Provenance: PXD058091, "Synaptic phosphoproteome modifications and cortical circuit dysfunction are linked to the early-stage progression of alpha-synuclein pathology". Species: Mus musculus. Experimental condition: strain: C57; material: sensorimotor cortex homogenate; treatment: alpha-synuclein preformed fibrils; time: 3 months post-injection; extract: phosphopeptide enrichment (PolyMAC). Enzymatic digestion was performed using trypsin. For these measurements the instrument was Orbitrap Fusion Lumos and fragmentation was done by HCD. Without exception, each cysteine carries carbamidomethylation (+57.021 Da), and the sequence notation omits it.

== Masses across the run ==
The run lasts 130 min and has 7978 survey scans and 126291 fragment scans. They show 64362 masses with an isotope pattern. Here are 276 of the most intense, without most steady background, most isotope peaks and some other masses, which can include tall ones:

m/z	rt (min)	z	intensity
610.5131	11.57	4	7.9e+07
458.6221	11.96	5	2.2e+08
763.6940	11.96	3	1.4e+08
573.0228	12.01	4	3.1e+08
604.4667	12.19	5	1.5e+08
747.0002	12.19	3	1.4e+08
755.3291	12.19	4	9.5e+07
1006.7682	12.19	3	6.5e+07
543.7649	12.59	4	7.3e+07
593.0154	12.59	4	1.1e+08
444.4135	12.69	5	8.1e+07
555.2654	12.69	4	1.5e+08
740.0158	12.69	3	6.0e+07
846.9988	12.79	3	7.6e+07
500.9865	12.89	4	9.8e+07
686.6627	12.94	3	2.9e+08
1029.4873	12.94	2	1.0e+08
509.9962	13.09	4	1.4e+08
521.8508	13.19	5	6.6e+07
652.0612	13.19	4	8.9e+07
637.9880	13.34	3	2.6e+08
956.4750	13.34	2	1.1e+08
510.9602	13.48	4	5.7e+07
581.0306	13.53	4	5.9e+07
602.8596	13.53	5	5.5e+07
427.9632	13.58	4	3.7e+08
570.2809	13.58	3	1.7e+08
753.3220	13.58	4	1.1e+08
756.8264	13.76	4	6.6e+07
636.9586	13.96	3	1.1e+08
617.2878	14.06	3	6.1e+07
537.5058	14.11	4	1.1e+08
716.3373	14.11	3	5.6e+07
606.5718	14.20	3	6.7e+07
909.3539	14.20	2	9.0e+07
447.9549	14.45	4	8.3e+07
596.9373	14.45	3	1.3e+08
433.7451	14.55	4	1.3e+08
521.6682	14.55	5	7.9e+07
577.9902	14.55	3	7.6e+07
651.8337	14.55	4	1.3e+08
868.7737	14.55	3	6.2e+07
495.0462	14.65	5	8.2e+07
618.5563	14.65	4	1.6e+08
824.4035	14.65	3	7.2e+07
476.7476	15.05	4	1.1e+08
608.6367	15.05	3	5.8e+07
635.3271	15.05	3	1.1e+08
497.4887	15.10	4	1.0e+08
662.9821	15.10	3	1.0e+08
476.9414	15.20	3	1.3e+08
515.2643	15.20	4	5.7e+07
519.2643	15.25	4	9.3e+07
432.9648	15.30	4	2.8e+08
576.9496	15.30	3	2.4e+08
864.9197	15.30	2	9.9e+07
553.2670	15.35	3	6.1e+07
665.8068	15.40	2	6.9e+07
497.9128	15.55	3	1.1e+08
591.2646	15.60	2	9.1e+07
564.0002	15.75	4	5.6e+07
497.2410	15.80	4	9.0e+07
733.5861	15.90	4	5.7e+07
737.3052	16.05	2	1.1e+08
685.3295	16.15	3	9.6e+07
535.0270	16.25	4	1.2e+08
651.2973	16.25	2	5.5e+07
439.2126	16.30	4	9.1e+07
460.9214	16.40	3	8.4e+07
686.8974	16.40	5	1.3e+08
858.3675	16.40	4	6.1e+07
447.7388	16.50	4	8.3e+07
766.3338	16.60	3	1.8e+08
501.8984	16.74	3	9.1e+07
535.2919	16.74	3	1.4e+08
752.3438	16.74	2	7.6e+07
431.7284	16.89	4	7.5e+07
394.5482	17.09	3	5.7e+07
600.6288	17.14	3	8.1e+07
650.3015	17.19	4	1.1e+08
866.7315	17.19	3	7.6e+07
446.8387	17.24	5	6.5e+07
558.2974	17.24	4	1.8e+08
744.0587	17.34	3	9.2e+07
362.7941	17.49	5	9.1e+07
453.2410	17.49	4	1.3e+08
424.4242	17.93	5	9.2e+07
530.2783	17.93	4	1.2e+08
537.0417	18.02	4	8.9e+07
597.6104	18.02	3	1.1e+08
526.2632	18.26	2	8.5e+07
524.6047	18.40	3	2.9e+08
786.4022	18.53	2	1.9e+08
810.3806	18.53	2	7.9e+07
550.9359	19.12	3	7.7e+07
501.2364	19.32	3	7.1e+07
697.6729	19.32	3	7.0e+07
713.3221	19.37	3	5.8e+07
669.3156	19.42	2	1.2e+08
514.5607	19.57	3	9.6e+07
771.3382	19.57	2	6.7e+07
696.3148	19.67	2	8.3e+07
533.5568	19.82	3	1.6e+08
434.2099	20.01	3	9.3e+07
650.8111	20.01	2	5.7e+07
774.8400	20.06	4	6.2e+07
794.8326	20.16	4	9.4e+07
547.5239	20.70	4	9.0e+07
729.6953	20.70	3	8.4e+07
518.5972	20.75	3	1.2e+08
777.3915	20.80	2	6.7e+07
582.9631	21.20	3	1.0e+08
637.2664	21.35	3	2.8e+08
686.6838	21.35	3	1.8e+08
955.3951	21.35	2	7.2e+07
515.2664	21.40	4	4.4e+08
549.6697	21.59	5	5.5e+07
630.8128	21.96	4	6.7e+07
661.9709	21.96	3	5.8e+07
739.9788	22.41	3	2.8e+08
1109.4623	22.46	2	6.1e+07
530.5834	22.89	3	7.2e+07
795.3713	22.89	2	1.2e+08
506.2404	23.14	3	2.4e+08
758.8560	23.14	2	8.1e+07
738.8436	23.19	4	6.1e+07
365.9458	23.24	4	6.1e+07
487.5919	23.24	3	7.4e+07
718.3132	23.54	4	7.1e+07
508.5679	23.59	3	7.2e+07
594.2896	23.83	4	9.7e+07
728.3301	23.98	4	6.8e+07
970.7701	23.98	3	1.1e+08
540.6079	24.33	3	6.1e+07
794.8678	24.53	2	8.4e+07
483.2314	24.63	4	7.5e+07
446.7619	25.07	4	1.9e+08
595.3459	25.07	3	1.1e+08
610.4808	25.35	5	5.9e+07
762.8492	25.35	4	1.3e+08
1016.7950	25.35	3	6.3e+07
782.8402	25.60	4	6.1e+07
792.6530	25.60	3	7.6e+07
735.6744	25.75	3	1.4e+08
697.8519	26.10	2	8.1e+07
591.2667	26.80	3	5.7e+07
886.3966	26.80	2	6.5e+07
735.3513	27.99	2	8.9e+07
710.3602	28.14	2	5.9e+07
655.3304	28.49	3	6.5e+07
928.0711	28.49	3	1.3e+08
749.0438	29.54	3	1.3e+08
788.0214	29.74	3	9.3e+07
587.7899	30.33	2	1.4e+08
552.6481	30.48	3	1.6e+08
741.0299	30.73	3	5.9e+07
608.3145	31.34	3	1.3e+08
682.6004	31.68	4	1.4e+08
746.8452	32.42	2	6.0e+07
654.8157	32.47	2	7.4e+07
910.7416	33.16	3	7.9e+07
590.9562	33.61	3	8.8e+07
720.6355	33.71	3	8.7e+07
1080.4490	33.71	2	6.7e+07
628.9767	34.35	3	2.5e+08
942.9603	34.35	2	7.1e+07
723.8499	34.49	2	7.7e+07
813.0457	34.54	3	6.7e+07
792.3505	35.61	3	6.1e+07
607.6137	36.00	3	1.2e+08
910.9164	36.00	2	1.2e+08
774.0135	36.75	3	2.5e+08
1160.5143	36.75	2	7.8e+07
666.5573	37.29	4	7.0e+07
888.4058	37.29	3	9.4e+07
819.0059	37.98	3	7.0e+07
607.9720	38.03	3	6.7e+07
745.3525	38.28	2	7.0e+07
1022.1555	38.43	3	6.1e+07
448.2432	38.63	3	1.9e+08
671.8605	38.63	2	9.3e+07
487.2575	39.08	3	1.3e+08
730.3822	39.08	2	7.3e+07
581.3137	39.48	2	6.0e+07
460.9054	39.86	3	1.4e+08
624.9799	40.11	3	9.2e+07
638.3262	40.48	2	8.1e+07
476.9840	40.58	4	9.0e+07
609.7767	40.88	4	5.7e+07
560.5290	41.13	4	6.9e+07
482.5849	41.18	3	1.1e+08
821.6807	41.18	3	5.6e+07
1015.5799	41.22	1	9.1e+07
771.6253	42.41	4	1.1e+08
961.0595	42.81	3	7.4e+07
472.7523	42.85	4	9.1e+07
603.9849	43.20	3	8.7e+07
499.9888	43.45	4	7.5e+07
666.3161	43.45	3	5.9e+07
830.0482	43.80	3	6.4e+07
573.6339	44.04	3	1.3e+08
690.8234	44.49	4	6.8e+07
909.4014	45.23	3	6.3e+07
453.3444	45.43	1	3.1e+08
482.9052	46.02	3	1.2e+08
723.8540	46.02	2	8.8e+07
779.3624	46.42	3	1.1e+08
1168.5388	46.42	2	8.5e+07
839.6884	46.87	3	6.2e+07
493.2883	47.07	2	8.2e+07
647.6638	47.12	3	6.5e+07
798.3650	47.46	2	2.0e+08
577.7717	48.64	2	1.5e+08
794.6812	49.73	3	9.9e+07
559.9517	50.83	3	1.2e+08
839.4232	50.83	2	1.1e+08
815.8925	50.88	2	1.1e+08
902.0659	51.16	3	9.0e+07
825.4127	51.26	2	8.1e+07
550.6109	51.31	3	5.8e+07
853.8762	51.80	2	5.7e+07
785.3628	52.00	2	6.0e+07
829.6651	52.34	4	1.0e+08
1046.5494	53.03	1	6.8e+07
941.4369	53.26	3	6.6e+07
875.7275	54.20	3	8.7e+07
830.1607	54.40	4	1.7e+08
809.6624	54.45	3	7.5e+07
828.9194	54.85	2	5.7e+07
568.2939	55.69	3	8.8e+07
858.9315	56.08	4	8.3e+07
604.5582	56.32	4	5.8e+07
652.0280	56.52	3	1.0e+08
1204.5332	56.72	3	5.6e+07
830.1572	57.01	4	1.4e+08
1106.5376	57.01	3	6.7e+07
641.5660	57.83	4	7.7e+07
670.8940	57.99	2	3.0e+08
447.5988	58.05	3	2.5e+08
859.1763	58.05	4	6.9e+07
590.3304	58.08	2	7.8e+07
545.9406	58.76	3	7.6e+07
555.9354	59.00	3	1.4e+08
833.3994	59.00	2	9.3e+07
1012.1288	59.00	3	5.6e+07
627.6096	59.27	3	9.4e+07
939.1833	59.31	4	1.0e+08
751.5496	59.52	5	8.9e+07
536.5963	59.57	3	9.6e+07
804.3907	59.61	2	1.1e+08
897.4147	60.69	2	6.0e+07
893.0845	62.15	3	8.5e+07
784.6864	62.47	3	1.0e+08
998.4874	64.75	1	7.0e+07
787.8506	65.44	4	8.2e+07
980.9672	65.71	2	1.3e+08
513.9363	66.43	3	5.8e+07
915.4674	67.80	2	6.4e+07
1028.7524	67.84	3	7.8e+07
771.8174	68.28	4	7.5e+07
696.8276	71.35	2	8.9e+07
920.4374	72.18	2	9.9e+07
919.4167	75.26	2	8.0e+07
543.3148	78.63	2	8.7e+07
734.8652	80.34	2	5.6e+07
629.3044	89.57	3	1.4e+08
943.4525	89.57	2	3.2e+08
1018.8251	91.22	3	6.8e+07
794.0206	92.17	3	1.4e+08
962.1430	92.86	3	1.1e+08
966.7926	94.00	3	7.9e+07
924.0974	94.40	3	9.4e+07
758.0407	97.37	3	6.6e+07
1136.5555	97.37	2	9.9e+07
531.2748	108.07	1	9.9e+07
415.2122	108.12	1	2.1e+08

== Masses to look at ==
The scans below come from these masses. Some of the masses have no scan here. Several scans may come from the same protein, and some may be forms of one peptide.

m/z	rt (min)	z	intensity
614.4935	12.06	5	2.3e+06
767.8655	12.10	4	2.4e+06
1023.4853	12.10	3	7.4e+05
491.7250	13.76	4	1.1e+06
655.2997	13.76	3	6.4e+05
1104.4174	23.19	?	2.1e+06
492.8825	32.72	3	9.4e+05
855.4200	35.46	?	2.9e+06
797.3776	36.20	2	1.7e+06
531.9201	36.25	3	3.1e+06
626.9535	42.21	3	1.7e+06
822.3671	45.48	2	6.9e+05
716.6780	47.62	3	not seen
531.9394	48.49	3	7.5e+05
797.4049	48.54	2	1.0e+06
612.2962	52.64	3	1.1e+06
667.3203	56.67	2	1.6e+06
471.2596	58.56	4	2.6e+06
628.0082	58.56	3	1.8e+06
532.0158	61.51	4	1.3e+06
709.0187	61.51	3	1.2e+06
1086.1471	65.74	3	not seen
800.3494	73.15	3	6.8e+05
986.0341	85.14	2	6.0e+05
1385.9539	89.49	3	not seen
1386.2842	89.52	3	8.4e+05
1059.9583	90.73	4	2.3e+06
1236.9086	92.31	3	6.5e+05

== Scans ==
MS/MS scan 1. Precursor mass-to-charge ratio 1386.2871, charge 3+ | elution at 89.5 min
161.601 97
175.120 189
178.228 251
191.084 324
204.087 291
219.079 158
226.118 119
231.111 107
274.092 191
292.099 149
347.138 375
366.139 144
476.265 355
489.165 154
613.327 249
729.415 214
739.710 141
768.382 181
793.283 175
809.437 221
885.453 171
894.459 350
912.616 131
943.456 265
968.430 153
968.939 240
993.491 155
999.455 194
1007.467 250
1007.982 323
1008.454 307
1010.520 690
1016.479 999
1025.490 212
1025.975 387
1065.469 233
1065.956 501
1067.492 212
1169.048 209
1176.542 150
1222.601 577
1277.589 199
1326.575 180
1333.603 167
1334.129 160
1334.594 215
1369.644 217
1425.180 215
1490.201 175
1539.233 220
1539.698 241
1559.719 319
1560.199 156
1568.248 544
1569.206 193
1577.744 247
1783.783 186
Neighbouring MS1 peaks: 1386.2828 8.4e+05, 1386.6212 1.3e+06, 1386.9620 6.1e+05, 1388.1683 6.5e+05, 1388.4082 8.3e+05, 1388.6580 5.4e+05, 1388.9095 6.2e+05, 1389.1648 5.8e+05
Sequences that fit:
1) SMQFDDSIGVLQANSQGFTPPGMDRSS[Phospho]PDNSPVHGMLR at M+1 [0.65]
2) SMQFDDSIGVLQANSQGFTPPGMDRS[Phospho]SPDNSPVHGMLR at M+1 [0.05]
3) SMQFDDSIGVLQAN[Deamidated]SQGFTPPGMDRS[Phospho]SPDNSPVHGMLR [0.05]
Source protein: Calcium-activated potassium channel subunit alpha-1 (Kcnma1, Q08460), if the peptide is right
Assignments, taking the likeliest candidate: y1 +R = 175.120; y4 +GML = 476.265; y5 +H = 613.327; y7 +PV = 809.437; y9 +NS = 1010.520; y11 +PD = 1222.601; y19++ = 1065.469; b2 +SM = 219.079; b3 +Q = 347.138; y9-NH3 = 993.491; y19-H3PO4++ = 1016.479; y22-H3PO4++ = 1169.048; y25-H3PO4++ = 1333.603; y29-H3PO4++ = 1539.233; b7-H2O = 793.283; a2 = 191.084

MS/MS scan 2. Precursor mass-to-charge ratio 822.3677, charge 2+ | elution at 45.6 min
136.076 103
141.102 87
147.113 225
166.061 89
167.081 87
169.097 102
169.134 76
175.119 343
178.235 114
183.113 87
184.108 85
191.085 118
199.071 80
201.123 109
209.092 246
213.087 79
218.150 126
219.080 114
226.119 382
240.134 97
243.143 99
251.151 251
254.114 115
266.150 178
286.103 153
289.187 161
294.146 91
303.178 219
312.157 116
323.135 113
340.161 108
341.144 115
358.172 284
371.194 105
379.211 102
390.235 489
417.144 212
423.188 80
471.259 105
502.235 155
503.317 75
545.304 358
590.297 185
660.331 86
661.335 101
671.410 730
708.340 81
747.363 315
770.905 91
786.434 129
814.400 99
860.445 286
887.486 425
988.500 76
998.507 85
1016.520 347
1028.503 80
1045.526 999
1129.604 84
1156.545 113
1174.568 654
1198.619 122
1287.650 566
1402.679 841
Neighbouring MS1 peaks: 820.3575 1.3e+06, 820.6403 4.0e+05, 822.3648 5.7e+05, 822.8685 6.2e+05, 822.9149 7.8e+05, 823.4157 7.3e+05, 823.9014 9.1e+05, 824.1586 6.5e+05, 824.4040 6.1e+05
Sequences that fit:
1) MSES[Phospho]LETDPAITAAK [0.98]
Source protein: Ras-related protein Rab-3C (Rab3c, P62823)
Assignments: y1 +K = 147.113; y2 +A = 218.150; y3 +A = 289.187; y4 +T = 390.235; y5 +I = 503.317; y7 +PA = 671.410; y8 +D = 786.434; y9 +T = 887.486; y10 +E = 1016.520; y11 +L = 1129.604; b2 +MS = 219.080; y2-NH3 = 201.123; y10-H2O = 998.507; y12-H3PO4 = 1198.619; b4-H3PO4 = 417.144; a2 = 191.085
Apparently also in the isolation window: NKDLEGQLSDLEQR/2 at m/z 822.92, with y1 = 175.119; b2 = 243.143; y2 = 303.178; b3 = 358.172; b4 = 471.259; y4 = 545.304; y5 = 660.331; y6 = 747.363; y7 = 860.445; y8 = 988.500; y9 = 1045.526; y10 = 1174.568; y11 = 1287.650; y12 = 1402.679

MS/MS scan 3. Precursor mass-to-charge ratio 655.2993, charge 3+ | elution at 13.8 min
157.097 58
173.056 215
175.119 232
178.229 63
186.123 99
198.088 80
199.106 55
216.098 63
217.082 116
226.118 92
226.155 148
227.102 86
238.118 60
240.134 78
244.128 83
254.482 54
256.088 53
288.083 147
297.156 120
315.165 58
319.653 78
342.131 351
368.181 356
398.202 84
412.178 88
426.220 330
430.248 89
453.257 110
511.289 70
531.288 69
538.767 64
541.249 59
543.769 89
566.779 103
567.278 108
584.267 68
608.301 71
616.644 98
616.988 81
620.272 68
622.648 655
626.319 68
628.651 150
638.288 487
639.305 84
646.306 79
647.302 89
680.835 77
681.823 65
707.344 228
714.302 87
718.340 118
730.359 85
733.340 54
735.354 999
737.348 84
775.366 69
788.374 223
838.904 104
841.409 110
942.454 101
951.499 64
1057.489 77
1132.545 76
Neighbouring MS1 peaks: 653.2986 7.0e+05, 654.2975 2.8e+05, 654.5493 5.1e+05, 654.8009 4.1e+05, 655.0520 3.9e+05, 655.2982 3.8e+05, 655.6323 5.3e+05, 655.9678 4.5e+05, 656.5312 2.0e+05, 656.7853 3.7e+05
Sequences that fit:
1) DGDTSQDLGPKDPPDHNR [0.99]
Source protein: Tau-tubulin kinase 2 (Ttbk2, Q3UVR3)
Assignments: y1 +R = 175.119; y3 +HN = 426.220; y4 +D = 541.249; y5++ +P = 319.653; y6 +P = 735.354; y6++ = 368.181; y10 = 1132.545; y10++ = 566.779; y12++ +DL = 680.835; y14++ +SQ = 788.374; y15++ +T = 838.904; b2 +DG = 173.056; b3 +D = 288.083; internal-SQ-H2O = 198.088; internal-SQ = 216.098; internal-DT = 217.082; internal-PK = 226.155; internal-KD = 244.128; internal-GPKD = 398.202; y10++ isotope = 567.278

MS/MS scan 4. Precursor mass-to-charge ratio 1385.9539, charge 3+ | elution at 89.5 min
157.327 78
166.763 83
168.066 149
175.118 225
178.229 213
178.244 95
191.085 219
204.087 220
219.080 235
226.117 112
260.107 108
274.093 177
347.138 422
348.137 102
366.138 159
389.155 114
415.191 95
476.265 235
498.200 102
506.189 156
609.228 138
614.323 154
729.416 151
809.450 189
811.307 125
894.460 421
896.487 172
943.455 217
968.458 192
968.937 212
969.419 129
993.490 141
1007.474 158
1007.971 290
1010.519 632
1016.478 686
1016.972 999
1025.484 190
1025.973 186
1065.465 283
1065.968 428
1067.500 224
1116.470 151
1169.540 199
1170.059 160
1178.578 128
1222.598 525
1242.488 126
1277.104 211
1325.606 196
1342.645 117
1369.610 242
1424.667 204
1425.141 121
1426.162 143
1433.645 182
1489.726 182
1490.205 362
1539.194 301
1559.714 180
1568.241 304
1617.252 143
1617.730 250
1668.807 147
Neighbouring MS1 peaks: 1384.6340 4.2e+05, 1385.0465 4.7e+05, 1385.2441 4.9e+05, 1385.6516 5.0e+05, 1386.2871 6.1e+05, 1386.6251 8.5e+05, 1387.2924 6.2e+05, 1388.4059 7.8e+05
Sequences that fit:
1) SMQFDDSIGVLQANSQGFTPPGMDRSS[Phospho]PDNSPVHGMLR [0.75]
2) SMQFDDSIGVLQANSQGFTPPGMDRS[Phospho]SPDNSPVHGMLR [0.10]
The peaks do not settle the modification site.
Source protein: Calcium-activated potassium channel subunit alpha-1 (Kcnma1, Q08460)
Assignments, taking the likeliest candidate: y1 +R = 175.118; y4 +GML = 476.265; y7 +PVH = 809.450; y8 +S = 896.487; y9 +N = 1010.519; y11 +PD = 1222.598; y19++ = 1065.465; y24++ = 1325.606; b2 +SM = 219.080; b3 +Q = 347.138; b5 +FD = 609.228; b7 +DS = 811.307; y9-NH3 = 993.490; y19-H3PO4++ = 1016.478; y28-H3PO4++ = 1489.726; a2 = 191.085; internal-PPGMD = 498.200; internal-QFDD = 506.189; y19-H3PO4++ isotope = 1016.972; y19++ isotope = 1065.968

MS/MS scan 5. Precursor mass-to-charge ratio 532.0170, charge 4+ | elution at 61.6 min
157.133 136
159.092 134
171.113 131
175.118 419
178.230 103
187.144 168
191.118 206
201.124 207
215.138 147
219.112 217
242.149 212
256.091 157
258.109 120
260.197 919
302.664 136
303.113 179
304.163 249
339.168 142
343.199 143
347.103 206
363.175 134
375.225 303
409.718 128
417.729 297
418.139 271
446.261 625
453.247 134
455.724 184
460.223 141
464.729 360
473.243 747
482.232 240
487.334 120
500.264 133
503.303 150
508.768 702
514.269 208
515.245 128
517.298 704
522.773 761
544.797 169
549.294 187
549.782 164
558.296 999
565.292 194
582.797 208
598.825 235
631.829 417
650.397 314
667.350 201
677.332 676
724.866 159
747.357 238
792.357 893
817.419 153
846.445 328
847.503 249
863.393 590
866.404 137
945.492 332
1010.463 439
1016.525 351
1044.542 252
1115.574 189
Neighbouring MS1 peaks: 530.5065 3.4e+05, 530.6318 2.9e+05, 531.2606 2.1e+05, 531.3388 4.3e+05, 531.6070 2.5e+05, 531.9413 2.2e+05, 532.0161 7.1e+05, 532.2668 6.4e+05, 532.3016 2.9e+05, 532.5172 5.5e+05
Sequences that fit:
1) DKHPPELQVAFADCAADIK [0.99]
Source protein: Small ribosomal subunit protein mS39 (Ptcd3, Q14C51)
Assignments: y2 +IK = 260.197; y3 +D = 375.225; y4 +A = 446.261; y5 +A = 517.298; y6 +C = 677.332; y6++ = 339.168; y7 +D = 792.357; y8 +A = 863.393; y9 +F = 1010.463; b7 = 817.419; b8++ +Q = 473.243; b9 +V = 1044.542; b9++ = 522.773; b10 +A = 1115.574; b10++ = 558.296; b11++ +F = 631.829; b12++ +A = 667.350; b13++ +D = 724.866; b3-H2O = 363.175; b8-NH3++ = 464.729; b9-NH3++ = 514.269; b10-H2O++ = 549.294; b10-NH3++ = 549.782; internal-VA = 171.113; internal-AF-CO = 191.118; internal-AF = 219.112; internal-LQ = 242.149; internal-AAD = 258.109; internal-CAA = 303.113; internal-ADC = 347.103; internal-ADCA = 418.139

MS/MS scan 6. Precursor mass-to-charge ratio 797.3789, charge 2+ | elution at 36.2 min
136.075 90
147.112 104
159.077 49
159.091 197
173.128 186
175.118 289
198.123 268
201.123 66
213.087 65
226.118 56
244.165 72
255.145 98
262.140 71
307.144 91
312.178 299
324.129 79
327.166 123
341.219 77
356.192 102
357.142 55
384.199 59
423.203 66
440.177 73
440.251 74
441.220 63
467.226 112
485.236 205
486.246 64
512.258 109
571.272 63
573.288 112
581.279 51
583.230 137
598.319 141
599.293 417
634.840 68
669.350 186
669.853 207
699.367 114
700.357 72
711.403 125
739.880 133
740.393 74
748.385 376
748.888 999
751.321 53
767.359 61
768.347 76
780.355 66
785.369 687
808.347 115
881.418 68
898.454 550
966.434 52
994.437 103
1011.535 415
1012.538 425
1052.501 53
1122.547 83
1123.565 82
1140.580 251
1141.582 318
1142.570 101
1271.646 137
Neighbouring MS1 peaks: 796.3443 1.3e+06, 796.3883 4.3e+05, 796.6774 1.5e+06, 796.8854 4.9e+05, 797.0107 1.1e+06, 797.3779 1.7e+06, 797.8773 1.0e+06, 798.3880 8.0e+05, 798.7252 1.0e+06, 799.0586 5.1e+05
Sequences that fit:
1) TGS[Phospho]KELLWSAEHR [0.98]
Source protein: PEX5-related protein (Pex5l, Q8C437)
Assignments: y1 +R = 175.118; y2 +H = 312.178; y3 +E = 441.220; y4 +A = 512.258; y5 +S = 599.293; y6 +W = 785.369; y7 +L = 898.454; y8 +L = 1011.535; y9 +E = 1140.580; y10++ +K = 634.840; b2 +TG = 159.077; y5-H2O = 581.279; y6-H2O = 767.359; y6-NH3 = 768.347; y7-NH3 = 881.418; y11-H3PO4++ = 669.350; b4-H3PO4 = 356.192; b5-H3PO4 = 485.236; b6-H3PO4 = 598.319; b7-H3PO4 = 711.403; p-H3PO4++ = 748.385; imm(W) = 159.091; y11-H3PO4++ isotope = 669.853; y8 isotope = 1012.538; y9 isotope = 1141.582

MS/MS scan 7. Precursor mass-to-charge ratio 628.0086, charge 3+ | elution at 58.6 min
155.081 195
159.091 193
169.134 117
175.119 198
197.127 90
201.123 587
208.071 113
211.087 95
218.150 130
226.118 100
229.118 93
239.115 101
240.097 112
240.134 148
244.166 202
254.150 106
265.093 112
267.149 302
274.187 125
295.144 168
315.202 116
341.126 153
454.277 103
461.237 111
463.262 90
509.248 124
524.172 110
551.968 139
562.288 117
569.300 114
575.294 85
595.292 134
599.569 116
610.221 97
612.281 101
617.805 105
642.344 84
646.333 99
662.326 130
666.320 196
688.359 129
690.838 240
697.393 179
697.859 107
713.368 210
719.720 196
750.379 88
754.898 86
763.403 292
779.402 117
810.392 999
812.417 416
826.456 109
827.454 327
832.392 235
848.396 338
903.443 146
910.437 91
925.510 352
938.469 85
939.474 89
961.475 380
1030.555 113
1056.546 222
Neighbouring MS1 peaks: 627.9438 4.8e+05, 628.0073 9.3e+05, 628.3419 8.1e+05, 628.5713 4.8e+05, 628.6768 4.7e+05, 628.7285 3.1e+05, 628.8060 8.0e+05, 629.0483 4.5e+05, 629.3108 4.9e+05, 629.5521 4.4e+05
Sequences that fit:
1) DLKLENLMLDKDGHIK [0.80]
2) DIKLENLMLDKDGHIK [0.20]
The sequence fits with Ile and with Leu.
Source protein: RAC-gamma serine/threonine-protein kinase (Akt3, Q9WUA6) (or a close relative)
Assignments, taking the likeliest candidate: y4 = 454.277; y5 +D = 569.300; y6 +K = 697.393; y7 +D = 812.417; y8 +L = 925.510; y8++ = 463.262; y9 +M = 1056.546; y11++ +NL = 642.344; y13++ +LE = 763.403; y14++ +K = 827.454; y14+++ = 551.968; b2 +DL = 229.118; b7 = 826.456; y12-H2O++ = 697.859; y13-NH3++ = 754.898; a2 = 201.123

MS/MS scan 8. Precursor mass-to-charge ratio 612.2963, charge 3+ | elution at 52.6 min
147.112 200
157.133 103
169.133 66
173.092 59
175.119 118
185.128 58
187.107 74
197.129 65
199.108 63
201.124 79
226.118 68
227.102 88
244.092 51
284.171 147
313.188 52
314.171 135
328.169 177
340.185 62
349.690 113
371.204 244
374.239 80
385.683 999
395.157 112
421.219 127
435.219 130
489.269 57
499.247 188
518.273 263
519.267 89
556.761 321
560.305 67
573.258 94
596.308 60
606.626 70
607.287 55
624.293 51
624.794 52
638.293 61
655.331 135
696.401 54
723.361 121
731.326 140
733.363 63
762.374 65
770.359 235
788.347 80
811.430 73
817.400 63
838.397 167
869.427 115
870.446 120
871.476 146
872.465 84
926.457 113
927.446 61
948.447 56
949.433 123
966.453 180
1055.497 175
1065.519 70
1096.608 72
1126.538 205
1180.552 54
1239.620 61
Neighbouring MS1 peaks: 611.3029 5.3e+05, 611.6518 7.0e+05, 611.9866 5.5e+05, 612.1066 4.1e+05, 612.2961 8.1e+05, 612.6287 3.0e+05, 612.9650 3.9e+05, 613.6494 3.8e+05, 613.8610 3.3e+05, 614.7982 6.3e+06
Sequences that fit:
1) RVDFHDVQDYADNIK [0.99]
Source protein: Ras-related protein Rab-24 (Rab24, P35290)
Assignments: y1 +K = 147.112; y3 +NI = 374.239; y4 +D = 489.269; y5 +A = 560.305; y6 +Y = 723.361; y7 +D = 838.397; y8 +Q = 966.453; y9 +V = 1065.519; y10 +D = 1180.552; b3 +RVD = 371.204; b4 +F = 518.273; b5 +H = 655.331; b5++ = 328.169; b6 +D = 770.359; b6++ = 385.683; b7 +V = 869.427; b7++ = 435.219; b8++ +Q = 499.247; b9++ +D = 556.761; b10++ +Y = 638.293; b12++ +AD = 731.326; b13++ +N = 788.347; y8-H2O = 948.447; y8-NH3 = 949.433; p-NH3+++ = 606.626; internal-QD = 244.092
Apparently also in the isolation window: LAQGPELAEDDADLLHK/3 at m/z 612.31, with b2 = 185.128; y2 = 284.171; b3 = 313.188; b6 = 596.308; y6 = 696.401; y7 = 811.430; y8 = 926.457; y9 = 1055.497; y10 = 1126.538; y11 = 1239.620

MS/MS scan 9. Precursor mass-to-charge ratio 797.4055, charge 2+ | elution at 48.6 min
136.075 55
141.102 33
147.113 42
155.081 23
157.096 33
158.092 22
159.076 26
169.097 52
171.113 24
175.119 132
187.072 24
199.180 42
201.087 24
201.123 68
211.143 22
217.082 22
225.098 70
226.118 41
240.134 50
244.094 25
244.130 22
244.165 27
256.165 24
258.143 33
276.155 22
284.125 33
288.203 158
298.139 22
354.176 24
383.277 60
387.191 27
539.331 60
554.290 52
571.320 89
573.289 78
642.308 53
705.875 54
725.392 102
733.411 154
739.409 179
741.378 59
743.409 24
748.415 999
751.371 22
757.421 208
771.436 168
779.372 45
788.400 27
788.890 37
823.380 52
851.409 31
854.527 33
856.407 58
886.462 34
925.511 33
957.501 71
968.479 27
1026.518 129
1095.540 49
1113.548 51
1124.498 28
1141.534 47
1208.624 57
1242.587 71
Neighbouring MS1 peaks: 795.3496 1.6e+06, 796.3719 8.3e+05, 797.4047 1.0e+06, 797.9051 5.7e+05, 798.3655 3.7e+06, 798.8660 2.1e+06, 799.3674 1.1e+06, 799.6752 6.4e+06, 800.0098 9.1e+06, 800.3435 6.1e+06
Sequences that fit:
1) LLRSS[Phospho]ADSLPGELR [0.95]
Source protein: a variant or close relative of Nuclear receptor coactivator 5 (Ncoa5, Q91W39)
Assignments: y1 +R = 175.119; y2 +L = 288.203; y5 +PGE = 571.320; y7 +SL = 771.436; y8 +D = 886.462; y9 +A = 957.501; y10 +S[Phospho] = 1124.498; b3 +LLR = 383.277; y1-NH3 = 158.092; y5-NH3 = 554.290; y10-H3PO4 = 1026.518; y11-H3PO4 = 1113.548; b5-H3PO4 = 539.331; b7-H3PO4 = 725.392; b9-H3PO4 = 925.511; b12-H3PO4 = 1208.624; a2 = 199.180; p-H3PO4++ = 748.415; p-H2O++ = 788.400; p-NH3++ = 788.890; internal-PG = 155.081; internal-AD-CO = 159.076; internal-AD = 187.072; internal-SL = 201.123; internal-LP = 211.143; internal-PGE = 284.125

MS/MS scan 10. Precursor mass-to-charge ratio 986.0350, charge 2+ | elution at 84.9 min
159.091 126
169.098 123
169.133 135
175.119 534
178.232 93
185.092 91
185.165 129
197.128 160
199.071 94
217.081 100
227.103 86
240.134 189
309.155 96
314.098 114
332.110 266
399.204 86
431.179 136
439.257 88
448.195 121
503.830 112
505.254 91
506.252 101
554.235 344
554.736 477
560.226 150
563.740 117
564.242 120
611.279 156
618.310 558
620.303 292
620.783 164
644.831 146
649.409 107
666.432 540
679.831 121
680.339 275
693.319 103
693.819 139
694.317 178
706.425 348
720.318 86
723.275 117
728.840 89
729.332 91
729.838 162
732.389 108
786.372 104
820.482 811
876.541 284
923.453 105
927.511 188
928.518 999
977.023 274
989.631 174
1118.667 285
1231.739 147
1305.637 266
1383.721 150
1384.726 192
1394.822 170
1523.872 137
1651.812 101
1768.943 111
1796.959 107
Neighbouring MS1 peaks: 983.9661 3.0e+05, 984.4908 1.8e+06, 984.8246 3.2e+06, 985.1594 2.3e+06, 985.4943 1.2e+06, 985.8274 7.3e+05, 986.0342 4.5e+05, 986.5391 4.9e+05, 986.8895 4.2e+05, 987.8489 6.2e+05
Sequences that fit:
1) DTDVEYLEIARPPLALR [0.99]
Source protein: Leucine-rich glioma-inactivated protein 1 (Lgi1, Q9JIA1)
Assignments: y1 +R = 175.119; y6 = 666.432; y9++ +IAR = 503.830; y12++ +YLE = 706.425; y14++ +VE = 820.482; y16++ +TD = 928.518; b2 +DT = 217.081; b3 +D = 332.110; b4 +V = 431.179; b5 +E = 560.226; b6 +Y = 723.275; b11 = 1305.637; b16 = 1796.959; y6-NH3 = 649.409; y8-NH3 = 876.541; y9-NH3 = 989.631; y10-NH3 = 1118.667; y11-NH3 = 1231.739; y12-NH3 = 1394.822; y13-NH3 = 1523.872; b2-H2O = 199.071; b3-H2O = 314.098; a16 = 1768.943; p-H2O++ = 977.023

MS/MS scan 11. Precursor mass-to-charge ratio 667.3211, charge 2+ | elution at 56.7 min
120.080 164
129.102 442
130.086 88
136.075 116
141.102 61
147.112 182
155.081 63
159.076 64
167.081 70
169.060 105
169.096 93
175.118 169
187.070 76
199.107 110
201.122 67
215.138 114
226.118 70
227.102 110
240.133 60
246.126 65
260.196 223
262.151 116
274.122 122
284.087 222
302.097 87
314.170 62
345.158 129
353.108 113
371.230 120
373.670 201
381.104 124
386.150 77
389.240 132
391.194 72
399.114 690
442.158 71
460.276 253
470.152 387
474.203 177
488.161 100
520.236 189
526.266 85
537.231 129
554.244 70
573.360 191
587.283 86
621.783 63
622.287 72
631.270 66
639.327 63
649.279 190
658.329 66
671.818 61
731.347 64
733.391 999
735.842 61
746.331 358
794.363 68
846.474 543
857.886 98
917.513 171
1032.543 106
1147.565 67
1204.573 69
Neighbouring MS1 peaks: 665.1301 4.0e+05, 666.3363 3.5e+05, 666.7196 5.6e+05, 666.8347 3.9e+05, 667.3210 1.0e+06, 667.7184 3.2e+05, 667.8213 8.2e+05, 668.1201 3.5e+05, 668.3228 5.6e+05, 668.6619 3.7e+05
Sequences that fit:
1) EGDDAICLAELK [0.99]
Source protein: Calcium-activated potassium channel subunit alpha-1 (Kcnma1, Q08460)
Assignments: y1 +K = 147.112; y2 +L = 260.196; y3 +E = 389.240; y4 +A = 460.276; y5 +L = 573.360; y6 +C = 733.391; y7 +I = 846.474; y8 +A = 917.513; y9 +D = 1032.543; y10 +D = 1147.565; b2 +EG = 187.070; b3 +D = 302.097; b5 +DA = 488.161; y1-H2O = 129.102; y1-NH3 = 130.086; y3-H2O = 371.230; b2-H2O = 169.060; b3-H2O = 284.087; b4-H2O = 399.114; b5-H2O = 470.152; a2 = 159.076; internal-IC-CO = 246.126; internal-IC = 274.122; internal-LAE = 314.170; internal-AIC = 345.158; internal-CLAE = 474.203

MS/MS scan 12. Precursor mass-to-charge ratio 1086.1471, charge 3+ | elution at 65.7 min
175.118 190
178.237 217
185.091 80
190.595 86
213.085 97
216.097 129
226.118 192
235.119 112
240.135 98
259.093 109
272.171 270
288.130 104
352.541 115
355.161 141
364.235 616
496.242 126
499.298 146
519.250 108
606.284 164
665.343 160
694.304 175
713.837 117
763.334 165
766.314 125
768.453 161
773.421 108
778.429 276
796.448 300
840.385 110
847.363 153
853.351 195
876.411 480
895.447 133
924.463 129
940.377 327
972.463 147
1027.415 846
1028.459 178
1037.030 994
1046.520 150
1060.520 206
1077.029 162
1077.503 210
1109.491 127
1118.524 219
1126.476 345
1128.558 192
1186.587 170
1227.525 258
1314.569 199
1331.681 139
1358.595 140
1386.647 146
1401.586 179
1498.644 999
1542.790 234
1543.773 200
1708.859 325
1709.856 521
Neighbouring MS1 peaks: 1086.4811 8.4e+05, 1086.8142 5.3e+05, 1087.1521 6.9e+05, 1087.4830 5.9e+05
Sequences that fit:
1) RWS[Phospho]LASLPSSGYGTNTPSSTVSSSCSSQER [0.90]
2) RWSLAS[Phospho]LPSSGYGTNTPSSTVSSSCSSQER [0.05]
The peaks do not settle the modification site.
Source protein: Microtubule-associated serine/threonine-protein kinase 1 (Mast1, Q9R1L5)
Assignments, taking the likeliest candidate: y1 +R = 175.118; y4 +SQE = 519.250; y5 +S = 606.284; y6 +C = 766.314; y7 +S = 853.351; y8 +S = 940.377; y9 +S = 1027.415; y10 +V = 1126.476; y11 +T = 1227.525; y12 +S = 1314.569; y13 +S = 1401.586; y14 +P = 1498.644; b5 = 694.304; b8++ +SLP = 496.242; b6-H2O = 763.334; b7-H3PO4 = 796.448; b7-H2O = 876.411

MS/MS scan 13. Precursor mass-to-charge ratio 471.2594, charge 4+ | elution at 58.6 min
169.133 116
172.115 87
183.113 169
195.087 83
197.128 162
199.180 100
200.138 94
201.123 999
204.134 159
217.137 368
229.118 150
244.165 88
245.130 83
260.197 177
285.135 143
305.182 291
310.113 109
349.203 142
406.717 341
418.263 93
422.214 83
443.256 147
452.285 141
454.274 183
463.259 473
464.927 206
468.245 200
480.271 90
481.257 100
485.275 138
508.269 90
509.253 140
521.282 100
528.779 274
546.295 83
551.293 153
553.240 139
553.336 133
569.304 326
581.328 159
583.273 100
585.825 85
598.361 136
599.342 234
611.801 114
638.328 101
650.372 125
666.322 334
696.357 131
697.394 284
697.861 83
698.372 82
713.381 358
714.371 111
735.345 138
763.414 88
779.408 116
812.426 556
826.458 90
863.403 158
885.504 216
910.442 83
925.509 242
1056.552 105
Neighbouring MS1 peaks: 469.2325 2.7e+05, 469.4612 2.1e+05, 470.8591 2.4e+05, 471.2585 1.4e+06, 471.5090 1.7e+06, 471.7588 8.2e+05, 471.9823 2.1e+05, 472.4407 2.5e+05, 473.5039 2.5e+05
Sequences that fit:
1) DLKLENLMLDKDGHIK [0.80]
2) DIKLENLMLDKDGHIK [0.20]
The sequence fits with Ile and with Leu.
Source protein: RAC-gamma serine/threonine-protein kinase (Akt3, Q9WUA6) (or a close relative)
Assignments, taking the likeliest candidate: y2 +IK = 260.197; y4 +GH = 454.274; y5 +D = 569.304; y6 +K = 697.394; y6++ = 349.203; y7 +D = 812.426; y7++ = 406.717; y8 +L = 925.509; y8++ = 463.259; y9 +M = 1056.552; y9++ = 528.779; y13++ = 763.414; b2 +DL = 229.118; b5 +KLE = 599.342; b6 +N = 713.381; b7 +L = 826.458; y5-H2O = 551.293; y12-H2O++ = 697.861; b4-H2O = 452.285; b5-H2O = 581.328; b6-NH3 = 696.357; a2 = 201.123; internal-GH = 195.087; internal-LM-CO = 217.137; internal-LM = 245.130; internal-DGH = 310.113; internal-KLEN = 485.275

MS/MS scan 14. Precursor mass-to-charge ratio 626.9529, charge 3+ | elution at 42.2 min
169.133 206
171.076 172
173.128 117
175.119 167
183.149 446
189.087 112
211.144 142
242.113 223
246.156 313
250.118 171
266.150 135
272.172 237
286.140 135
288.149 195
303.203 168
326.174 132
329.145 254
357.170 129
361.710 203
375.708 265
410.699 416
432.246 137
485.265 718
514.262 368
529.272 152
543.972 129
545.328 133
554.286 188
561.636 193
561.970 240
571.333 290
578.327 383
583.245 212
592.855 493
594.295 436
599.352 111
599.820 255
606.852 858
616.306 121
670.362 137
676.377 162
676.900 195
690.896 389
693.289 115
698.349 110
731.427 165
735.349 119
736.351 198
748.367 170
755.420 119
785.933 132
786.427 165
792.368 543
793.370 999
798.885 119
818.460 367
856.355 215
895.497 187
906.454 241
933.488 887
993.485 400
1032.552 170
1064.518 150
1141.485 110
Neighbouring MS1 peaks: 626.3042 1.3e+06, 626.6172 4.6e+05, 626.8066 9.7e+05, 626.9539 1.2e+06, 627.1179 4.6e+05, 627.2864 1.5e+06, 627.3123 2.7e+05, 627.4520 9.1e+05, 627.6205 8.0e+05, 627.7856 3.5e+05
Sequences that fit:
1) RMS[Phospho]KS[Phospho]PVDSSVLEGVK [0.99]
Source protein: PEX5-related protein (Pex5l, Q8C437)
Assignments: y3 +GVK = 303.203; y4 +E = 432.246; y5 +L = 545.328; y7 +SV = 731.427; y8 +S = 818.460; y9 +D = 933.488; y10 +V = 1032.552; b2 +RM = 288.149; b4 +S[Phospho]K = 583.245; y12-H3PO4++ = 599.820; b3-H3PO4 = 357.170; b4-H3PO4 = 485.265; p-H3PO4+++ = 594.295; internal-EGV = 286.140

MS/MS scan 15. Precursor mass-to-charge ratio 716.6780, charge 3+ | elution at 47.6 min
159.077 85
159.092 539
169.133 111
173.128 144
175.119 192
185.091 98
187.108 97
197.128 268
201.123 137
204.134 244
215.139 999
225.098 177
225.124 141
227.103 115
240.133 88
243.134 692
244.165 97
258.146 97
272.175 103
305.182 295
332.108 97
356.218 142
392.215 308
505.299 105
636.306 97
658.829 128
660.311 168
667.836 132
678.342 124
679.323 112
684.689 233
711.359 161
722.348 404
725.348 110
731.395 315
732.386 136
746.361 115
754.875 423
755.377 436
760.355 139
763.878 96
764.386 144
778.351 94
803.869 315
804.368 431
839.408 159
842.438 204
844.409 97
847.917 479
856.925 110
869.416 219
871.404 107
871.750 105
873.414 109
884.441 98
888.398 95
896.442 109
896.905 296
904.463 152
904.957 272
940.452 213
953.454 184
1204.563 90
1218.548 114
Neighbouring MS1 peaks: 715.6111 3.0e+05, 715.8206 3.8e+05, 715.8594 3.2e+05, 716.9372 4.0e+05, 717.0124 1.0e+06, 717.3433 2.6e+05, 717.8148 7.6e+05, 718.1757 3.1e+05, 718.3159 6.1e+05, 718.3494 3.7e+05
Sequences that fit:
1) ELLWSAEHRS[Phospho]QPELSTGK [0.99]
Source protein: PEX5-related protein (Pex5l, Q8C437)
Assignments: y2 +GK = 204.134; y3 +T = 305.182; y4 +S = 392.215; y5 +L = 505.299; y7 +PE = 731.395; y11++ = 660.311; y13++ +AE = 760.355; y14++ +S = 803.869; y15++ +W = 896.905; y16++ +L = 953.454; b2 +EL = 243.134; b3 +L = 356.218; y2-NH3 = 187.108; y13-H3PO4++ = 711.359; y14-H3PO4++ = 754.875; y15-H3PO4++ = 847.917; y15-NH3++ = 888.398; y16-H3PO4++ = 904.463; b2-H2O = 225.124; a2 = 215.139; internal-SA = 159.077; internal-LS-CO = 173.128; internal-LS = 201.123; internal-PE = 227.103; imm(W) = 159.092; y14-H3PO4++ isotope = 755.377; y14++ isotope = 804.368; y16-H3PO4++ isotope = 904.957

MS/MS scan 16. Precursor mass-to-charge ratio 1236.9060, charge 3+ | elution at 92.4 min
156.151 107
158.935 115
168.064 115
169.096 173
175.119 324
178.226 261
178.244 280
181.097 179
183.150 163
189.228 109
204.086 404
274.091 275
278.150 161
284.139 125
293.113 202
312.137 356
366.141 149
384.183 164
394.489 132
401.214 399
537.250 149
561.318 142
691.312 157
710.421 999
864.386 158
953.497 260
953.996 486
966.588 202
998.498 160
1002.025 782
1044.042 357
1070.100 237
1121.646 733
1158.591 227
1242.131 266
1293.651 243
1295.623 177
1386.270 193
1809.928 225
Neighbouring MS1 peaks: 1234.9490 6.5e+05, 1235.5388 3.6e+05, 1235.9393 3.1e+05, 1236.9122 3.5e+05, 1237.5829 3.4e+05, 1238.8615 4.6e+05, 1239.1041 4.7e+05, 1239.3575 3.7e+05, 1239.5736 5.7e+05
Sequences that fit:
1) AFSYDDALEDPAPMT[Phospho]PPPSDMGSIPWKPVIPER at M+2 [0.45]
2) AFS[Phospho]YDDALEDPAPMTPPPSDMGSIPWKPVIPER at M+2 [0.10]
The peaks do not settle the modification site.
Source protein: Putative monooxygenase p33MONOX (P33monox, Q9DBN4), if the peptide is right
Assignments, taking the likeliest candidate: y1 +R = 175.119; y3 +PE = 401.214; y6 +PVI = 710.421; y9 +PWK = 1121.646; y17++ = 953.497; y18++ +P = 1002.025; a3 = 278.150; y17++ isotope = 953.996

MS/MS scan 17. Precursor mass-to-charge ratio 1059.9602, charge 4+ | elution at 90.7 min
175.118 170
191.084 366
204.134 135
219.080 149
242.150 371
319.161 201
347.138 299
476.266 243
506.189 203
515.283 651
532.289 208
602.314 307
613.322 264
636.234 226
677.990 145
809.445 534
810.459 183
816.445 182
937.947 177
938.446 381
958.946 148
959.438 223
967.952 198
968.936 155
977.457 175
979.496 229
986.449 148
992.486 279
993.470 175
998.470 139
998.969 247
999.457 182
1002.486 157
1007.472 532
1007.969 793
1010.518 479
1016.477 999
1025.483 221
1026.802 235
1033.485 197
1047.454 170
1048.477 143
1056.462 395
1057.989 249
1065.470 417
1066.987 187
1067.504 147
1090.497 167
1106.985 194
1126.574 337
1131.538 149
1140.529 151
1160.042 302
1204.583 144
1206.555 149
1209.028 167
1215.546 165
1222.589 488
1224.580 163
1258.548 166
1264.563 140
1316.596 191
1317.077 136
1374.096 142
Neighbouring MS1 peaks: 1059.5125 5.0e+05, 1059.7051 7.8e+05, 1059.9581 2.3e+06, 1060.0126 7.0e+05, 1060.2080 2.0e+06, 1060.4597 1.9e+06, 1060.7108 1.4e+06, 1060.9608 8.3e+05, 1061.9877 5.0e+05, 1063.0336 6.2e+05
Sequences that fit:
1) SMQFDDSIGVLQANSQGFT[Phospho]PPGMDRSS[Phospho]PDNSPVHGMLR at M+1 [0.55]
2) SMQFDDSIGVLQANSQGFT[Phospho]PPGMDRS[Phospho]SPDNSPVHGMLR at M+1 [0.10]
3) SMQFDDS[Phospho]IGVLQANSQGFTPPGMDRSS[Phospho]PDNSPVHGMLR at M+1 [0.10]
4) SMQFDDSIGVLQANS[Phospho]QGFTPPGMDRSS[Phospho]PDNSPVHGMLR at M+1 [0.05]
The peaks do not settle the modification site.
Source protein: Calcium-activated potassium channel subunit alpha-1 (Kcnma1, Q08460)
Assignments, taking the likeliest candidate: y1 +R = 175.118; y4 +GML = 476.266; y5 +H = 613.322; y7 +PV = 809.445; y9 +NS = 1010.518; y11 +PD = 1222.589; y19++ = 1065.470; b2 +SM = 219.080; b3 +Q = 347.138; y11-H2O = 1204.583; y18-H3PO4++ = 967.952; y19-H3PO4++ = 1016.477; y19-H2O++ = 1056.462; y20-H3PO4++ = 1106.985; y22-H3PO4++ = 1209.028; a2 = 191.084; internal-QFDD = 506.189

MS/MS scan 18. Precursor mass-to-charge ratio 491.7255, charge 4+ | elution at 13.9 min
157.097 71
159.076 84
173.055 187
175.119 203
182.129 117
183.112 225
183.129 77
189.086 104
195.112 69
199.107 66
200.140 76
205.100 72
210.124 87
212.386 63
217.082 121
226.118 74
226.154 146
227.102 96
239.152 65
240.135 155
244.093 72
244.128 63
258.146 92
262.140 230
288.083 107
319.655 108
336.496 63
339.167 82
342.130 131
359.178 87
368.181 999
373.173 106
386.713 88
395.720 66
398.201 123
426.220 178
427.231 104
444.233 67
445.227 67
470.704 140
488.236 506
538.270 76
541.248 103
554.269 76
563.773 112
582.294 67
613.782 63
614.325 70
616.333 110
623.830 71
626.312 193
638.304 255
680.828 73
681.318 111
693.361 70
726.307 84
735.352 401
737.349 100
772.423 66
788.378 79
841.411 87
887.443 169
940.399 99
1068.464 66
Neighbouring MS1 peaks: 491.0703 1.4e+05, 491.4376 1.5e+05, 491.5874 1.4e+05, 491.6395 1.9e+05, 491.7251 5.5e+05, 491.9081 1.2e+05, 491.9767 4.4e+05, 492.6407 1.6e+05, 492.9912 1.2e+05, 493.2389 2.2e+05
Same neutral mass as scan 3, in a different charge state and at about the same time. The peaks in common include that scan's y1, y3, y4, y5++, y6, y6++, y12++ and y14++.
Sequences that fit:
1) DGDTSQDLGPKDPPDHNR [0.99]
Source protein: Tau-tubulin kinase 2 (Ttbk2, Q3UVR3)
Assignments: y1 +R = 175.119; y3 +HN = 426.220; y4 +D = 541.248; y5 +P = 638.304; y5++ = 319.655; y6 +P = 735.352; y6++ = 368.181; y9++ +PKD = 538.270; y9+++ = 359.178; y12++ +DLG = 680.828; y14++ +SQ = 788.378; b2 +DG = 173.055; b3 +D = 288.083; y3-NH3++ = 205.100; y11-H2O++ = 614.325; internal-GPKD = 398.201

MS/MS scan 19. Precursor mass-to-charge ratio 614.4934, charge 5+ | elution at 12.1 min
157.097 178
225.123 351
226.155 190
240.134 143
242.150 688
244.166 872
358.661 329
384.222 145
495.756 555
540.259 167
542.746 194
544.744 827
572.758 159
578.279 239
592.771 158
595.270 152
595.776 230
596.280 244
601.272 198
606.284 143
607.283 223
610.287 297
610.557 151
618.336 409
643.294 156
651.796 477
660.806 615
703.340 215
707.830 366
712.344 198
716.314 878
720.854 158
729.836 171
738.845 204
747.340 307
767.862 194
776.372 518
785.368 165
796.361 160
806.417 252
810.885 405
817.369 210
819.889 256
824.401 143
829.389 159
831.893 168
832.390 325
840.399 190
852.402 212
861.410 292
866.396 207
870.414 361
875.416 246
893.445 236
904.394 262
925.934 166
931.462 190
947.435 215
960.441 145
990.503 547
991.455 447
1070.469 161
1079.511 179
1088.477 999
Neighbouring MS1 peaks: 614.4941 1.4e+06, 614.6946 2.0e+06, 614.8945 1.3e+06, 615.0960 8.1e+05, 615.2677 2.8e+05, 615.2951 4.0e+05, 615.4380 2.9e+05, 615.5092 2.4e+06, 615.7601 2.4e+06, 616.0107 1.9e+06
Sequences that fit:
1) LQSGETAKEEKHPASAQSTPSSTPHAS[Phospho]PK [0.90]
Source protein: Putative monooxygenase p33MONOX (P33monox, Q9DBN4)
Assignments: y2 +PK = 244.166; y6 = 716.314; y6++ = 358.661; y7 +T = 817.369; y8 +S = 904.394; y10 +PS = 1088.477; y10++ = 544.744; y11++ +T = 595.270; b2 +LQ = 242.150; y2-H2O = 226.155; y3-H3PO4++ = 157.097; y4-H3PO4 = 384.222; y6-H3PO4 = 618.336; y8-H3PO4 = 806.417; y9-H3PO4 = 893.445; y10-H3PO4 = 990.503; y10-H2O = 1070.469; y10-H3PO4++ = 495.756; b2-NH3 = 225.123; b16-NH3++ = 824.401; b18-H2O++ = 931.462; p++++ = 767.862; internal-PSSTPH = 607.283

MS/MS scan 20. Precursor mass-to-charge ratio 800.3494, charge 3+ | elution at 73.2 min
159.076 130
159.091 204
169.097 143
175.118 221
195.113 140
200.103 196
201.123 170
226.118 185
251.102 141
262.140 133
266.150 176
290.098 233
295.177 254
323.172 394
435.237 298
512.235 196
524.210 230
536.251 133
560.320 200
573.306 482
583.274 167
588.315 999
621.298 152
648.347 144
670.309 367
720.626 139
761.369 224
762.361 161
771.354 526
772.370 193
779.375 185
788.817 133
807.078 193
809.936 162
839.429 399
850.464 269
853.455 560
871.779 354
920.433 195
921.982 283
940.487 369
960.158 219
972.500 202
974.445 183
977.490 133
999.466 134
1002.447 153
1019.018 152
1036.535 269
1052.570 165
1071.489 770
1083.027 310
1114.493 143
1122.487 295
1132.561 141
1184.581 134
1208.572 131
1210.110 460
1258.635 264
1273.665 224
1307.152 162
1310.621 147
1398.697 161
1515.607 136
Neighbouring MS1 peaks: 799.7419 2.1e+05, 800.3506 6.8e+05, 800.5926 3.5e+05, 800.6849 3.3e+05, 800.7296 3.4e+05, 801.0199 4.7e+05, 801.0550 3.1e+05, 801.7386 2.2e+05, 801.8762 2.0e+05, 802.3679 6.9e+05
Sequences that fit:
1) DAEAHPWLSDYDDLTSASYDK [0.99]
Source protein: Peroxisomal targeting signal 1 receptor (Pex5, O09012)
Assignments: y2 +DK = 262.140; y4 +SY = 512.235; y5 +A = 583.274; y6 +S = 670.309; y7 +T = 771.354; y9 +DL = 999.466; y10 +D = 1114.493; b5 = 524.210; b8 +PWL = 920.433; b10 +SD = 1122.487; b13 +YDD = 1515.607; a2 = 159.076; imm(W) = 159.091

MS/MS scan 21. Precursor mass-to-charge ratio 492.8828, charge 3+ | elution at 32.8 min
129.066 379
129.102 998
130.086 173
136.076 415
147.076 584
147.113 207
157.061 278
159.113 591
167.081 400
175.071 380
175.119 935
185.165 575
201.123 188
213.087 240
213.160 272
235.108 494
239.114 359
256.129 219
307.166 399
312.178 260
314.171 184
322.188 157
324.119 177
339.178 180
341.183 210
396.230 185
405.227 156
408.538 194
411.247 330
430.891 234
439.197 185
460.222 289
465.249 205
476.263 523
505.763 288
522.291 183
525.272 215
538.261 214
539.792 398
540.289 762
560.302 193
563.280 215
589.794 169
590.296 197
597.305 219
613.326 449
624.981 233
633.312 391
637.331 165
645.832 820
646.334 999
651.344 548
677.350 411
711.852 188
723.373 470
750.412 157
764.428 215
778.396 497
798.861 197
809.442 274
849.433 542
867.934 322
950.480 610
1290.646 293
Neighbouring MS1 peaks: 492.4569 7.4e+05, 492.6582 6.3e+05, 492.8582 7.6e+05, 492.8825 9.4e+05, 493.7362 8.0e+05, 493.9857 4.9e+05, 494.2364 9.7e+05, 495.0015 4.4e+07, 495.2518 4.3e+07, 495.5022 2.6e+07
Sequences that fit:
1) SS[Phospho]PDNSPVHGMLR [0.70]
2) S[Phospho]SPDNSPVHGMLR [0.25]
The peaks do not settle the modification site.
Source protein: Calcium-activated potassium channel subunit alpha-1 (Kcnma1, Q08460)
Assignments, taking the likeliest candidate: y1 +R = 175.119; y4 +GML = 476.263; y5 +H = 613.326; y5++ = 307.166; y7 +PV = 809.442; y7++ = 405.227; y9++ +NS = 505.763; y10++ +D = 563.280; b2-H3PO4 = 157.061; p-H3PO4+++ = 460.222

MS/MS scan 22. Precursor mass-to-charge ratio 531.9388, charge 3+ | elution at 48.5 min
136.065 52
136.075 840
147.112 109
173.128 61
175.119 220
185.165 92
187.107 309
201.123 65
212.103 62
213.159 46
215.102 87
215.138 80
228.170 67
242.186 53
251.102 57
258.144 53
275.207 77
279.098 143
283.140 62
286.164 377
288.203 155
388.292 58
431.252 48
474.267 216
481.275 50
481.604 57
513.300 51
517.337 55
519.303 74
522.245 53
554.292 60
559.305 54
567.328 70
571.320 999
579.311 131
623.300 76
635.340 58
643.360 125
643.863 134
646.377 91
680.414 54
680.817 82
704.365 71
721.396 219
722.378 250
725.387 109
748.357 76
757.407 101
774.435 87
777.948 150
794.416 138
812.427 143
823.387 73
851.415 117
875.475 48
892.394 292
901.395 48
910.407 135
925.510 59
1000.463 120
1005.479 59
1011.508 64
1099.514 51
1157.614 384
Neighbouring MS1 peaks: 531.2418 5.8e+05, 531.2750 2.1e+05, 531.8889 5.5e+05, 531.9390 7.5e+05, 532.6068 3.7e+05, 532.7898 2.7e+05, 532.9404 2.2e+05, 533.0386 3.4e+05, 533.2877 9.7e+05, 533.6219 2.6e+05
The same neutral mass as scan 9, in a different charge state and at about the same time. Recurring here: that scan's y1, y2 and y5.
Sequences that fit:
1) LLRSS[Phospho]ADSLPGELR [0.55]
2) LLRS[Phospho]SADSLPGELR [0.40]
The peaks do not settle the modification site.
Source protein: a variant or close relative of Nuclear receptor coactivator 5 (Ncoa5, Q91W39)
Assignments, taking the likeliest candidate: y1 +R = 175.119; y2 +L = 288.203; y4 +GE = 474.267; y5 +P = 571.320; y5++ = 286.164; b8 = 910.407; y5-NH3 = 554.292; b7-H3PO4 = 725.387; b8-H3PO4 = 812.427; b8-H2O = 892.394; b9-H3PO4 = 925.510; b9-H2O = 1005.479
Apparently also in the isolation window: VKETTYYDVLGVKPNATQEELKK/5 at m/z 531.49, with y1 = 147.112; b2 = 228.170; y2 = 275.207; y3 = 388.292; y4 = 517.337; b5 = 559.305; y5 = 646.377; y6 = 774.435; b8 = 1000.463; y10 = 1157.614

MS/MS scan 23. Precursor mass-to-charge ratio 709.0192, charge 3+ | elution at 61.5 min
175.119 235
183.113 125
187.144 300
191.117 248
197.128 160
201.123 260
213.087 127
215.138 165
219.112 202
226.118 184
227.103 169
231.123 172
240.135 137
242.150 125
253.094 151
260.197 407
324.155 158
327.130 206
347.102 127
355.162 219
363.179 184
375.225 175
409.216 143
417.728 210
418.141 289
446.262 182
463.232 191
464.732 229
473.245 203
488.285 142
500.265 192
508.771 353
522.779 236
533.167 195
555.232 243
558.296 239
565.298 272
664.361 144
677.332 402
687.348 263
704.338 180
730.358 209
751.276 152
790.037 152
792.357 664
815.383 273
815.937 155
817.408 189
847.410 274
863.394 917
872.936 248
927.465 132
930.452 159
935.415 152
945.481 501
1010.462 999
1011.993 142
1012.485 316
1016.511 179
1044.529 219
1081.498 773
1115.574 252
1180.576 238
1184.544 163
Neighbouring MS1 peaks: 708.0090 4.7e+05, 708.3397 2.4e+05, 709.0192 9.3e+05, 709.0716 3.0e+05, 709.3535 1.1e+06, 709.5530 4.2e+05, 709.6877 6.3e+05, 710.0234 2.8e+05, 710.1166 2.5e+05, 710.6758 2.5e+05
The same neutral mass as scan 5, at another charge and at about the same time. The peaks in common include that scan's b10++, y2, y3, y4, y6, y7, y8 and y9.
Sequences that fit:
1) DKHPPELQVAFADCAADIK [0.99]
Source protein: Small ribosomal subunit protein mS39 (Ptcd3, Q14C51)
Assignments: y2 +IK = 260.197; y3 +D = 375.225; y4 +A = 446.262; y6 +CA = 677.332; y7 +D = 792.357; y8 +A = 863.394; y9 +F = 1010.462; y10 +A = 1081.498; y11 +V = 1180.576; y16++ = 872.936; b6 = 704.338; b7++ +L = 409.216; b8 +Q = 945.481; b8++ = 473.245; b9++ +V = 522.779; b10++ +A = 558.296; b2-H2O = 226.118; b2-NH3 = 227.103; b3-H2O = 363.179; b8-H2O = 927.465; b8-NH3++ = 464.732; internal-AF-CO = 191.117; internal-AF = 219.112; internal-LQ = 242.150; internal-PPE = 324.155; internal-ADC = 347.102; internal-ADCA = 418.141; internal-PPELQ = 565.298

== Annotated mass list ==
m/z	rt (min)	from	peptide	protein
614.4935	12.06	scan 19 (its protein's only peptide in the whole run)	LQSGETAKEEKHPASAQSTPSSTPHAS[Phospho]PK	P33monox (rests on one peptide)
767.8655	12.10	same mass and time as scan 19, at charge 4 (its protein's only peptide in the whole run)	LQSGETAKEEKHPASAQSTPSSTPHAS[Phospho]PK	P33monox (rests on one peptide)
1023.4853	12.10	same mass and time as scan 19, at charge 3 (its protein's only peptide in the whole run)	LQSGETAKEEKHPASAQSTPSSTPHAS[Phospho]PK	P33monox (rests on one peptide)
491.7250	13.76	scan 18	DGDTSQDLGPKDPPDHNR	Ttbk2
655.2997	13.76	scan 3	DGDTSQDLGPKDPPDHNR	Ttbk2
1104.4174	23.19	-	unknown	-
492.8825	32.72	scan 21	SS[Phospho]PDNSPVHGMLR (site uncertain)	Kcnma1
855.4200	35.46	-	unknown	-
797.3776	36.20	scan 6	TGS[Phospho]KELLWSAEHR	Pex5l
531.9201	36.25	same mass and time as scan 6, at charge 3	TGS[Phospho]KELLWSAEHR	Pex5l
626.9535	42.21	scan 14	RMS[Phospho]KS[Phospho]PVDSSVLEGVK	Pex5l
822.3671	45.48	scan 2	MSES[Phospho]LETDPAITAAK	Rab3c
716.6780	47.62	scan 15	ELLWSAEHRS[Phospho]QPELSTGK	Pex5l
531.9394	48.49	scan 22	LLRSS[Phospho]ADSLPGELR (site uncertain)	a variant or close relative of Ncoa5
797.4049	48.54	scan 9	LLRSS[Phospho]ADSLPGELR	a variant or close relative of Ncoa5
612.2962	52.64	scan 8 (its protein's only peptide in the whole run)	RVDFHDVQDYADNIK	Rab24 (rests on one peptide)
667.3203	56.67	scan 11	EGDDAICLAELK	Kcnma1
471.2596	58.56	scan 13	DLKLENLMLDKDGHIK (I or L uncertain)	Akt3 (or a close relative)
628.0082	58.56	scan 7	DLKLENLMLDKDGHIK (I or L uncertain)	Akt3 (or a close relative)
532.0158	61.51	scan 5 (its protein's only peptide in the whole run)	DKHPPELQVAFADCAADIK	Ptcd3 (rests on one peptide)
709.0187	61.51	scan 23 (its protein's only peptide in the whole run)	DKHPPELQVAFADCAADIK	Ptcd3 (rests on one peptide)
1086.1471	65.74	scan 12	RWS[Phospho]LASLPSSGYGTNTPSSTVSSSCSSQER (site uncertain)	Mast1
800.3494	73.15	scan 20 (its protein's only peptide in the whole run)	DAEAHPWLSDYDDLTSASYDK	Pex5 (rests on one peptide)
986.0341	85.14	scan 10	DTDVEYLEIARPPLALR	Lgi1
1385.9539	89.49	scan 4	SMQFDDSIGVLQANSQGFTPPGMDRSS[Phospho]PDNSPVHGMLR (site uncertain)	Kcnma1
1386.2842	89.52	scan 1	SMQFDDSIGVLQANSQGFTPPGMDRSS[Phospho]PDNSPVHGMLR at M+1 (uncertain)	Kcnma1, if the peptide is right
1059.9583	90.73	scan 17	SMQFDDSIGVLQANSQGFT[Phospho]PPGMDRSS[Phospho]PDNSPVHGMLR at M+1 (site uncertain)	Kcnma1
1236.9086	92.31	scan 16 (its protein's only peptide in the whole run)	AFSYDDALEDPAPMT[Phospho]PPPSDMGSIPWKPVIPER at M+2 (only a guess)	P33monox, if the peptide is right (rests on one peptide)

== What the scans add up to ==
- Scans 4, 11, 17 and 21: 3 peptides of Calcium-activated potassium channel subunit alpha-1 (Kcnma1, Q08460). These scans cover residues 544-555 and 898-935 of its 1209 residues. Scan 1 may belong here too.
- Scans 6, 14 and 15: 3 peptides of PEX5-related protein (Pex5l, Q8C437). These scans cover residues 144-165 and 384-399 of its 567 residues.